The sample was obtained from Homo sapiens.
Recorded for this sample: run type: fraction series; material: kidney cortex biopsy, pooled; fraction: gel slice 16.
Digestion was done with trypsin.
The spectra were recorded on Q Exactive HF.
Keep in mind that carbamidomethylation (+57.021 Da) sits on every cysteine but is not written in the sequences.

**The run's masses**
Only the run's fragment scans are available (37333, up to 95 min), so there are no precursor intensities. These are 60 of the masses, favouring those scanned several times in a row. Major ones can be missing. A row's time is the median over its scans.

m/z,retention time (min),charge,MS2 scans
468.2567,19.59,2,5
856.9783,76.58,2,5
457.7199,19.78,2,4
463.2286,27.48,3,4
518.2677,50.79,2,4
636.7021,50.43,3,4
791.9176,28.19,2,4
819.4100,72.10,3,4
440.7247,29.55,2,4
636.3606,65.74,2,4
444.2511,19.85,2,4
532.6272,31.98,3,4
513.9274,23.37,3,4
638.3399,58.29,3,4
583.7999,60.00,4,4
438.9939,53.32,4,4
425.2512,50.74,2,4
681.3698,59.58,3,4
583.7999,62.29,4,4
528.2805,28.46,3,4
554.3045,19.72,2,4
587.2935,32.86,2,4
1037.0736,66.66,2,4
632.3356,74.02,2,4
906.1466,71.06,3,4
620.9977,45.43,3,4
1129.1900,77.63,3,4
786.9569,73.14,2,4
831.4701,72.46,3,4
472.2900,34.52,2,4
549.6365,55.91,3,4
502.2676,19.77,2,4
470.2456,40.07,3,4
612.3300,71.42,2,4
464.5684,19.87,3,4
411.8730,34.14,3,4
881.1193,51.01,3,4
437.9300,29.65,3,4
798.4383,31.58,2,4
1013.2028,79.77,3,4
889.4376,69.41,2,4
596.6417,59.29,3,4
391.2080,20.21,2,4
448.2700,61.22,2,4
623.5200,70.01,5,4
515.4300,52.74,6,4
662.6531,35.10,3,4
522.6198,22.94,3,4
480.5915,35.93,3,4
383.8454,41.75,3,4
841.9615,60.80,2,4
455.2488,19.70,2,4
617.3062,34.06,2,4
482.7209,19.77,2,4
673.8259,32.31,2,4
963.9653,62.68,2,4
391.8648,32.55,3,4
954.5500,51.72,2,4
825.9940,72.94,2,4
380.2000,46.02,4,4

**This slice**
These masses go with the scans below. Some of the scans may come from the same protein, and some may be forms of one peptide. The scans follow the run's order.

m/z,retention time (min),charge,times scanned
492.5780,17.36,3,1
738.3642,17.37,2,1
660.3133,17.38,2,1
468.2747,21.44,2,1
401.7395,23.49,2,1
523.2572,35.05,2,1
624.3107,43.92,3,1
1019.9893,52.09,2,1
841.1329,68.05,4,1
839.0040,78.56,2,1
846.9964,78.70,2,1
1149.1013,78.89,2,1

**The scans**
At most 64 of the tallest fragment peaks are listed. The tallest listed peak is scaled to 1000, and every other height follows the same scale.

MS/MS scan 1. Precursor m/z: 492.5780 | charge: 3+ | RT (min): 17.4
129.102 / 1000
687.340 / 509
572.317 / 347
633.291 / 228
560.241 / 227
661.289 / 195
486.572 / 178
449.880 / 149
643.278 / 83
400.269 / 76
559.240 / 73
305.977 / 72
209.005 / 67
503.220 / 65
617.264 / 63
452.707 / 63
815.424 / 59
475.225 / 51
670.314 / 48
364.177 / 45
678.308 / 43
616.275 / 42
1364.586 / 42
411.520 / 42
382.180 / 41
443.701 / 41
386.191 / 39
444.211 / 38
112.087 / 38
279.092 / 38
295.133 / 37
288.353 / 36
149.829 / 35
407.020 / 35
Potential peptides:
1. RDSSGGTKDGDRPK [90%]
Annotated peaks: 112.087 [imm. R-NH3]; 129.102 [y1-H2O]; 386.191 [b8-H2O²⁺]; 400.269 [y3]; 443.701 [b9-H2O²⁺]; 452.707 [b9²⁺]; 475.225 [a5]; 486.572 [precursor-H2O³⁺]; 503.220 [b5]; 560.241 [b6]; 572.317 [y5]; 633.291 [a7]; 643.278 [b7-H2O]; 661.289 [b7]; 670.314 [y6-NH3]; 687.340 [y6]; 815.424 [y7]

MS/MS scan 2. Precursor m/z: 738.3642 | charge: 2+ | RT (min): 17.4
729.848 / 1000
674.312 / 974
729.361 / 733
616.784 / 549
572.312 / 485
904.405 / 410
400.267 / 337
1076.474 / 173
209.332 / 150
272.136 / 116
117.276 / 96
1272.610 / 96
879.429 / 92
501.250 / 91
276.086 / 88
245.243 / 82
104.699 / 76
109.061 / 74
Potential peptides:
1. RDSSGGTKDGDRPK [90%]
Annotated peaks: 272.136 [b2]; 400.267 [y3]; 572.312 [y5]; 616.784 [b12²⁺]; 729.361 [precursor-H2O²⁺]; 729.848 [precursor-NH3²⁺]; 904.405 [b9]; 1076.474 [b11]

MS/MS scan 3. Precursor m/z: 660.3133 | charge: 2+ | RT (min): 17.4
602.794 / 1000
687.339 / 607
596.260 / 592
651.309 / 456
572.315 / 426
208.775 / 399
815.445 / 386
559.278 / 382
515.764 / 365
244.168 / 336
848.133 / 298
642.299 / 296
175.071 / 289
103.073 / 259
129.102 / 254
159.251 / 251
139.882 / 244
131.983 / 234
Relative to scan 1, this peptide measures about 156.10 Da lighter. Shared peaks include that scan's y5 and y6. Moved by the same mass: that scan's y3 to 244.168 (y2 here).
Potential peptides:
1. DSSGGTKDGDRPK [99%]
Annotated peaks: 129.102 [y1-H2O]; 175.071 [a2]; 244.168 [y2]; 515.764 [y10²⁺]; 559.278 [y11²⁺]; 572.315 [y5]; 602.794 [y12²⁺]; 651.309 [precursor-H2O²⁺]; 687.339 [y6]; 815.445 [y7]

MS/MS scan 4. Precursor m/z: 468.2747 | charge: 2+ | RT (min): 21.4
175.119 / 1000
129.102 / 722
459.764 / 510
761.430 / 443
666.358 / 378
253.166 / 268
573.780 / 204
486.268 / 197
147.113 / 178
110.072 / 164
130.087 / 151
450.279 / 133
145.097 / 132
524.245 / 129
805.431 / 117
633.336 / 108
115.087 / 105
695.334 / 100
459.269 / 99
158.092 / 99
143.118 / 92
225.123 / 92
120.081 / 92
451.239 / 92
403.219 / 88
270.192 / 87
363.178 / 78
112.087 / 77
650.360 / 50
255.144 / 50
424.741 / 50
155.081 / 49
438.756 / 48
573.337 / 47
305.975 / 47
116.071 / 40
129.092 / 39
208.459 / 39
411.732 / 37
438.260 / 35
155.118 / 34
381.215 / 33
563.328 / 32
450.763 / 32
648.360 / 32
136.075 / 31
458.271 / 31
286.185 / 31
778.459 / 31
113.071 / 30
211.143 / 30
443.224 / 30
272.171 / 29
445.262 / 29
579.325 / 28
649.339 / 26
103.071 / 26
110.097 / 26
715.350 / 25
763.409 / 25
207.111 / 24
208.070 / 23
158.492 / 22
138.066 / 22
Potential peptides:
1. IRSEFKR [99%]
Annotated peaks: 112.087 [imm. R-NH3]; 120.081 [imm. F]; 158.092 [y1-NH3]; 175.119 [y1]; 253.166 [b2-NH3]; 270.192 [b2]; 286.185 [y2-NH3]; 381.215 [b6²⁺]; 403.219 [y6-NH3²⁺]; 411.732 [y6²⁺]; 450.279 [y3]; 458.271 [a4]; 459.269 [precursor-H2O²⁺]; 459.764 [precursor-NH3²⁺]; 486.268 [b4]; 579.325 [y4]; 633.336 [b5]; 666.358 [y5]; 761.430 [b6]; 805.431 [y6-NH3]

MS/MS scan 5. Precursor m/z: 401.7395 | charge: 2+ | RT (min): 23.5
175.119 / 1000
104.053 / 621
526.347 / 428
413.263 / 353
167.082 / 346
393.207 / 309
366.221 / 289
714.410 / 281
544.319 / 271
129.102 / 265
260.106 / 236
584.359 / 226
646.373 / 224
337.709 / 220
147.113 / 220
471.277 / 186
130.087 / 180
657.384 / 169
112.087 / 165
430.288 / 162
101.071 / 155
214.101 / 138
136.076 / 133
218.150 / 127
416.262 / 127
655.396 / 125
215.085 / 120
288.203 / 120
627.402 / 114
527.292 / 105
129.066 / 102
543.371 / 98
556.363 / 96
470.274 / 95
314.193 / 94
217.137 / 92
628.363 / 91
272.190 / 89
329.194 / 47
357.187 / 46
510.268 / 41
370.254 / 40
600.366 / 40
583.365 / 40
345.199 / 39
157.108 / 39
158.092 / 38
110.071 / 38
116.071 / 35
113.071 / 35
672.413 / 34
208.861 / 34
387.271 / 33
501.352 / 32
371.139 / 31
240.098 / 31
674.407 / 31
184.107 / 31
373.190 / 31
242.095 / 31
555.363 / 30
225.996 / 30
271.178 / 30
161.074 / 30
Potential peptides:
1. AGMIVRR [99%]
Annotated peaks: 101.071 [a2]; 104.053 [imm. M]; 112.087 [imm. R-NH3]; 129.066 [b2]; 157.108 [y1-H2O]; 158.092 [y1-NH3]; 175.119 [y1]; 242.095 [b3-H2O]; 260.106 [b3]; 272.190 [y4²⁺]; 314.193 [y2-NH3]; 329.194 [y5-NH3²⁺]; 337.709 [y5²⁺]; 366.221 [y6²⁺]; 373.190 [b4]; 413.263 [y3-NH3]; 430.288 [y3]; 526.347 [y4-NH3]; 543.371 [y4]; 600.366 [a6]; 628.363 [b6]; 657.384 [y5-NH3]; 674.407 [y5]; 714.410 [y6-NH3]

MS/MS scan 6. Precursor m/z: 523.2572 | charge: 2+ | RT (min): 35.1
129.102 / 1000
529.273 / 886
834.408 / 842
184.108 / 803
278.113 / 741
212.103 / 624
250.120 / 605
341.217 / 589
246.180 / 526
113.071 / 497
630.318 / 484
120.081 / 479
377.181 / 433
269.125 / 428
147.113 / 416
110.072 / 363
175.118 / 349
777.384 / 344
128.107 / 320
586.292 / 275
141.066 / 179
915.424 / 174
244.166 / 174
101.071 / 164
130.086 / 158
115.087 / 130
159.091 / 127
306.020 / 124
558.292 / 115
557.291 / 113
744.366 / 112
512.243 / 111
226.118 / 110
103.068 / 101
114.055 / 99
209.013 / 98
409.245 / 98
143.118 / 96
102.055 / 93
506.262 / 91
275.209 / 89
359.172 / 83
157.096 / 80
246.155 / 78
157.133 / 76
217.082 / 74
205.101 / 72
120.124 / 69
Potential peptides:
1. [Delta:H(2)C(2)]-NAGFTPQER [90%]
Annotated peaks: 101.071 [imm. Q]; 102.055 [imm. E]; 113.071 [a1]; 120.081 [imm. F]; 141.066 [b1]; 175.118 [y1]; 184.108 [a2]; 212.103 [b2]; 226.118 [internal PQ]; 269.125 [b3]; 377.181 [internal AGFT]; 512.243 [y4-NH3]; 529.273 [y4]; 630.318 [y5]; 777.384 [y6]; 834.408 [y7]

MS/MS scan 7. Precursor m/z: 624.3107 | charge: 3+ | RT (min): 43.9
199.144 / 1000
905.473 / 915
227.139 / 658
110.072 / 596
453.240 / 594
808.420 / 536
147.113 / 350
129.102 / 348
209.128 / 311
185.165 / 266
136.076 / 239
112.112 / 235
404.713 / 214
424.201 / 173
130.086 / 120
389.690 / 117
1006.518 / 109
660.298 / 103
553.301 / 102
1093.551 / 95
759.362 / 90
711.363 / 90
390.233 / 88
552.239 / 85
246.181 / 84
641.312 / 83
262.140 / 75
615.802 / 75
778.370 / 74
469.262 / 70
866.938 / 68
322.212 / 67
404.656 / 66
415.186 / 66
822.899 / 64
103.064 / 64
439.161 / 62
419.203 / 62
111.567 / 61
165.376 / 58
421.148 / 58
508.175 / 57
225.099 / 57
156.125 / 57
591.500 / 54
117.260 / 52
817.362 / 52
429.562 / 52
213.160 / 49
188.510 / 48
Potential peptides:
1. [Delta:H(2)C(2)]-LSLEGDHSTPPSAYGSVK [90%]
Annotated peaks: 110.072 [imm. H]; 112.112 [a1]; 129.102 [y1-H2O]; 130.086 [y1-NH3]; 136.076 [imm. Y]; 147.113 [y1]; 199.144 [a2]; 209.128 [b2-H2O]; 225.099 [internal HS]; 227.139 [b2]; 246.181 [y2]; 322.212 [b3-H2O]; 389.690 [b7²⁺]; 390.233 [y4]; 404.713 [y8²⁺]; 424.201 [b8-H2O²⁺]; 453.240 [y9²⁺]; 469.262 [b4]; 553.301 [y5]; 615.802 [y12²⁺]; 641.312 [b6]; 711.363 [y7]; 778.370 [b7]; 808.420 [y8]; 822.899 [y16²⁺]; 905.473 [y9]; 1006.518 [y10]; 1093.551 [y11]

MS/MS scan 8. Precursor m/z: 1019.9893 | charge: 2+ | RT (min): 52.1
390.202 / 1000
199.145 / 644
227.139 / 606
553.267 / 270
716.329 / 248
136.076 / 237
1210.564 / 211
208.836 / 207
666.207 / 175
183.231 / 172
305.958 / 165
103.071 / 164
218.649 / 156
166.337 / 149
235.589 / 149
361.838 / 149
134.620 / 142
Potential peptides:
1. [Delta:H(2)C(2)]-SLYYYIQQDTKGDYQK [40%]
Annotated peaks: 136.076 [imm. Y]; 199.145 [a2]; 227.139 [b2]; 390.202 [b3]; 553.267 [b4]; 716.329 [b5]; 1210.564 [y10]

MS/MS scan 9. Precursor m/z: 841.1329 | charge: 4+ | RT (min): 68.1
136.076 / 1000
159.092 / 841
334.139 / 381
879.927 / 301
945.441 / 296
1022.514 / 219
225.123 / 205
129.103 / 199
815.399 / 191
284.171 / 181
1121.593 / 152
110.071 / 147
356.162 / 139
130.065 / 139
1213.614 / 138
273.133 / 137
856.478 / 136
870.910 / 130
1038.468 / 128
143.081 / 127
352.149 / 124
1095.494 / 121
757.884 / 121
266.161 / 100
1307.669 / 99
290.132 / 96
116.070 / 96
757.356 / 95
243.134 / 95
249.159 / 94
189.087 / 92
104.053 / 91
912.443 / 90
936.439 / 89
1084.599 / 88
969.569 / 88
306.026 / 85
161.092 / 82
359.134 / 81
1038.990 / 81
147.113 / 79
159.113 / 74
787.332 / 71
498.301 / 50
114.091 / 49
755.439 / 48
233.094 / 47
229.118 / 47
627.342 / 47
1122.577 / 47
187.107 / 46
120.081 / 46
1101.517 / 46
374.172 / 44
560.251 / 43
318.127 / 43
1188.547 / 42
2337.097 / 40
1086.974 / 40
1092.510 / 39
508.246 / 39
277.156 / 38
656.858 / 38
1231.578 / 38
Potential peptides:
1. STYLGDWYSVNWMEDSDVEDLTKETLHK [99%]
Annotated peaks: 104.053 [imm. M]; 110.071 [imm. H]; 129.103 [y1-H2O]; 136.076 [imm. Y]; 147.113 [y1]; 159.092 [imm. W]; 159.113 [internal SV-CO]; 161.092 [a2]; 187.107 [internal SV]; 189.087 [b2]; 229.118 [internal VE]; 249.159 [internal YL-CO]; 266.161 [y2-H2O]; 277.156 [internal YL]; 284.171 [y2]; 290.132 [internal WM-CO]; 318.127 [internal WM]; 334.139 [b3-H2O]; 352.149 [b3]; 359.134 [internal GDW]; 498.301 [y4]; 627.342 [y5]; 656.858 [y11²⁺]; 755.439 [y6]; 757.884 [y13²⁺]; 815.399 [y14²⁺]; 856.478 [y7]; 870.910 [y15-H2O²⁺]; 879.927 [y15²⁺]; 936.439 [y16-H2O²⁺]; 945.441 [y16²⁺]; 969.569 [y8]; 1038.468 [y17²⁺]; 1084.599 [y9]; 1086.974 [y18-NH3²⁺]; 1095.494 [y18²⁺]; 1188.547 [y20²⁺]

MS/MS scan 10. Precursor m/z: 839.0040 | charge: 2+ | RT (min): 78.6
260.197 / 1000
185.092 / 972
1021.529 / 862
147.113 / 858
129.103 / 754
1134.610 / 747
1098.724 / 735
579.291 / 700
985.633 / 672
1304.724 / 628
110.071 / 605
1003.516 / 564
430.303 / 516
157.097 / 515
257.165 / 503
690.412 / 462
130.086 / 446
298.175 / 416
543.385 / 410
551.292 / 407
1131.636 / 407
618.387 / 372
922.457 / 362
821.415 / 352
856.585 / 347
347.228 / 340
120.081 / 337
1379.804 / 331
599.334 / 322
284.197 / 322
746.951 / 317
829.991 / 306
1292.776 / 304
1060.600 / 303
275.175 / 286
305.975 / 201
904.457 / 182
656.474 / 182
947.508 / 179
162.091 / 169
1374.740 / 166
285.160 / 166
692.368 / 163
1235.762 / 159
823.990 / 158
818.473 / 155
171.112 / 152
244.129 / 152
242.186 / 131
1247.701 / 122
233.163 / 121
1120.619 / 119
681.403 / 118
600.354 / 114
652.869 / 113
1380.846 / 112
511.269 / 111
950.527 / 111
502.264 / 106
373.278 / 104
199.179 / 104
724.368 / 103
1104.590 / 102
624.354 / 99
Potential peptides:
1. [Delta:H(2)C(2)]-SALSGHLETVILGLLK [60%]
Annotated peaks: 110.071 [imm. H]; 129.103 [y1-H2O]; 130.086 [y1-NH3]; 147.113 [y1]; 157.097 [a2]; 171.112 [internal LG]; 185.092 [b2]; 242.186 [y2-H2O]; 260.197 [y2]; 284.197 [internal ILG]; 298.175 [b3]; 373.278 [y3]; 430.303 [y4]; 502.264 [b10-H2O²⁺]; 511.269 [b10²⁺]; 543.385 [y5]; 551.292 [a6]; 579.291 [b6]; 618.387 [y11²⁺]; 624.354 [b12²⁺]; 652.869 [b13²⁺]; 656.474 [y6]; 681.403 [y13-H2O²⁺]; 690.412 [y13²⁺]; 692.368 [b7]; 746.951 [y14²⁺]; 821.415 [b8]; 829.991 [precursor-H2O²⁺]; 856.585 [y8]; 904.457 [b9-H2O]; 922.457 [b9]; 985.633 [y9]; 1003.516 [b10-H2O]; 1021.529 [b10]; 1098.724 [y10]; 1134.610 [b11]; 1235.762 [y11]; 1247.701 [b12]; 1292.776 [y12]; 1304.724 [b13]; 1379.804 [y13]

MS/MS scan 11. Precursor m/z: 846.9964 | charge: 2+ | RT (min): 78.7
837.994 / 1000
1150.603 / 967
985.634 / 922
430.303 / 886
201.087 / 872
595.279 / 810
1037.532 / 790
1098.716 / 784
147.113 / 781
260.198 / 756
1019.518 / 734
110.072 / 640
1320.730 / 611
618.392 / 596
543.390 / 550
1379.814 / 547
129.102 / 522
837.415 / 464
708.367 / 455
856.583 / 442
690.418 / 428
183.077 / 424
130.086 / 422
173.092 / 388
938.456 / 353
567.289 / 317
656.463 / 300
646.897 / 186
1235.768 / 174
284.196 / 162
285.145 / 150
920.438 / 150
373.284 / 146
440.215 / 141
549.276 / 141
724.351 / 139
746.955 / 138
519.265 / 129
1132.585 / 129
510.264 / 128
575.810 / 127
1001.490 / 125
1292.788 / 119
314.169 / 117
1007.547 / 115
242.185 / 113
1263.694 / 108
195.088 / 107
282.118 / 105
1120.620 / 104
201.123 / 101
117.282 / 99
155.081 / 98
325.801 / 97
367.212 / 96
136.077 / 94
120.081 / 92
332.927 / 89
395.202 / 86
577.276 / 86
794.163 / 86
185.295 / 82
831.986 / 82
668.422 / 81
Potential peptides:
1. [Acetyl]-SALSGHLETVILGLLK [80%]
Annotated peaks: 110.072 [imm. H]; 129.102 [y1-H2O]; 130.086 [y1-NH3]; 147.113 [y1]; 173.092 [a2]; 183.077 [b2-H2O]; 195.088 [internal GH]; 201.087 [b2]; 201.123 [internal LS]; 242.185 [y2-H2O]; 260.198 [y2]; 282.118 [internal SGH]; 284.196 [internal ILG]; 314.169 [b3]; 373.284 [y3]; 395.202 [internal LSGH]; 430.303 [y4]; 440.215 [b5-H2O]; 510.264 [b10-H2O²⁺]; 519.265 [b10²⁺]; 543.390 [y5]; 567.289 [a6]; 575.810 [b11²⁺]; 577.276 [b6-H2O]; 595.279 [b6]; 618.392 [y11²⁺]; 646.897 [y12²⁺]; 656.463 [y6]; 690.418 [y13²⁺]; 708.367 [b7]; 746.955 [y14²⁺]; 837.415 [b8]; 837.994 [precursor-H2O²⁺]; 856.583 [y8]; 920.438 [b9-H2O]; 938.456 [b9]; 985.634 [y9]; 1019.518 [b10-H2O]; 1037.532 [b10]; 1098.716 [y10]; 1132.585 [b11-H2O]; 1150.603 [b11]; 1235.768 [y11]; 1263.694 [b12]; 1292.788 [y12]; 1320.730 [b13]; 1379.814 [y13]

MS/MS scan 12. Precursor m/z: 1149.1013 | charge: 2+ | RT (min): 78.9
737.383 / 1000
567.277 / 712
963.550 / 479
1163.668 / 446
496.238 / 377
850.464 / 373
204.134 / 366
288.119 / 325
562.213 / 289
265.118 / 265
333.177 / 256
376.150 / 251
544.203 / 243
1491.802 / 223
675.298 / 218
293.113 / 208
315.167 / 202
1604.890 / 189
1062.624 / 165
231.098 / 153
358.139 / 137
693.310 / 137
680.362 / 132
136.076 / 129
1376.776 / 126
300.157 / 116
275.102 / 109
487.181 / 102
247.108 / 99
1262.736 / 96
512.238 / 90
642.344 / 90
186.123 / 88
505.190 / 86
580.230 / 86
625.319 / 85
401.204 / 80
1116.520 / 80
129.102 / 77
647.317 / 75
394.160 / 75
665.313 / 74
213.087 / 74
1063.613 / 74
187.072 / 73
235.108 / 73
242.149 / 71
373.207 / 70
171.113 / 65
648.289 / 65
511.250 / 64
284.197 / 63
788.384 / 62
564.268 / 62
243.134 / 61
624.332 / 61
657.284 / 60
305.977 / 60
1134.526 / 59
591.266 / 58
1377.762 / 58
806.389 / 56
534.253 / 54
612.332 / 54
Potential peptides:
1. EYTEGLLDNVTVLIGIAYEGK [99%]
Annotated peaks: 129.102 [y1-H2O]; 136.076 [imm. Y]; 171.113 [internal GL]; 186.123 [y2-H2O]; 187.072 [internal EG]; 204.134 [y2]; 213.087 [internal TE-H2O]; 231.098 [internal TE]; 235.108 [internal AY]; 242.149 [internal GIA]; 265.118 [a2]; 275.102 [b2-H2O]; 284.197 [internal GLL]; 288.119 [internal TEG]; 293.113 [b2]; 300.157 [internal EGL]; 315.167 [y3-H2O]; 333.177 [y3]; 376.150 [b3-H2O]; 394.160 [b3]; 401.204 [internal TEGL]; 496.238 [y4]; 505.190 [b4-H2O]; 562.213 [b5-H2O]; 567.277 [y5]; 580.230 [b5]; 665.313 [a6]; 675.298 [b6-H2O]; 680.362 [y6]; 693.310 [b6]; 737.383 [y7]; 788.384 [b7-H2O]; 806.389 [b7]; 850.464 [y8]; 963.550 [y9]; 1062.624 [y10]; 1116.520 [b10-H2O]; 1134.526 [b10]; 1163.668 [y11]; 1262.736 [y12]; 1376.776 [y13]; 1491.802 [y14]; 1604.890 [y15]

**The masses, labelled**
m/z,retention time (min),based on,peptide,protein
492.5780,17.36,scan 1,RDSSGGTKDGDRPK,PRKAB1
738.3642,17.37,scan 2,RDSSGGTKDGDRPK,PRKAB1
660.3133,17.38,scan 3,DSSGGTKDGDRPK,PRKAB1
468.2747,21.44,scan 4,IRSEFKR,ANXA2 (or a close relative)
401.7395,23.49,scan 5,AGMIVRR,BPNT1
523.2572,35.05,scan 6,[Delta:H(2)C(2)]-NAGFTPQER,APEX1
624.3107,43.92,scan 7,[Delta:H(2)C(2)]-LSLEGDHSTPPSAYGSVK,ANXA2 (or a close relative)
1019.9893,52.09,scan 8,[Delta:H(2)C(2)]-SLYYYIQQDTKGDYQK (only a guess),"ANXA2 (or a close relative), if the peptide is right"
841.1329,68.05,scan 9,STYLGDWYSVNWMEDSDVEDLTKETLHK,LGMN
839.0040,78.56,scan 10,[Delta:H(2)C(2)]-SALSGHLETVILGLLK (uncertain),"ANXA2 (or a close relative), if the peptide is right"
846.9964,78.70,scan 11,[Acetyl]-SALSGHLETVILGLLK (uncertain),"ANXA2 (or a close relative), if the peptide is right"
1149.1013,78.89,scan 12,EYTEGLLDNVTVLIGIAYEGK,BPNT1

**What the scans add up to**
- Scans 1, 2 and 3: 2 peptides of 5'-AMP-activated protein kinase subunit beta-1 (PRKAB1, Q9Y478). These scans cover residues 22-35 of its 270 residues.
- Scans 4 and 7: 2 peptides of Annexin A2 (ANXA2, P07355). These scans cover residues 11-28 and 303-309 of its 339 residues. Each could also come from a close relative. Scans 8, 10 and 11 may belong here too.
- Scans 5 and 12: 2 peptides of 3'(2'),5'-bisphosphate nucleotidase 1 (BPNT1, O95861). These scans cover residues 22-28 and 124-144 of its 308 residues.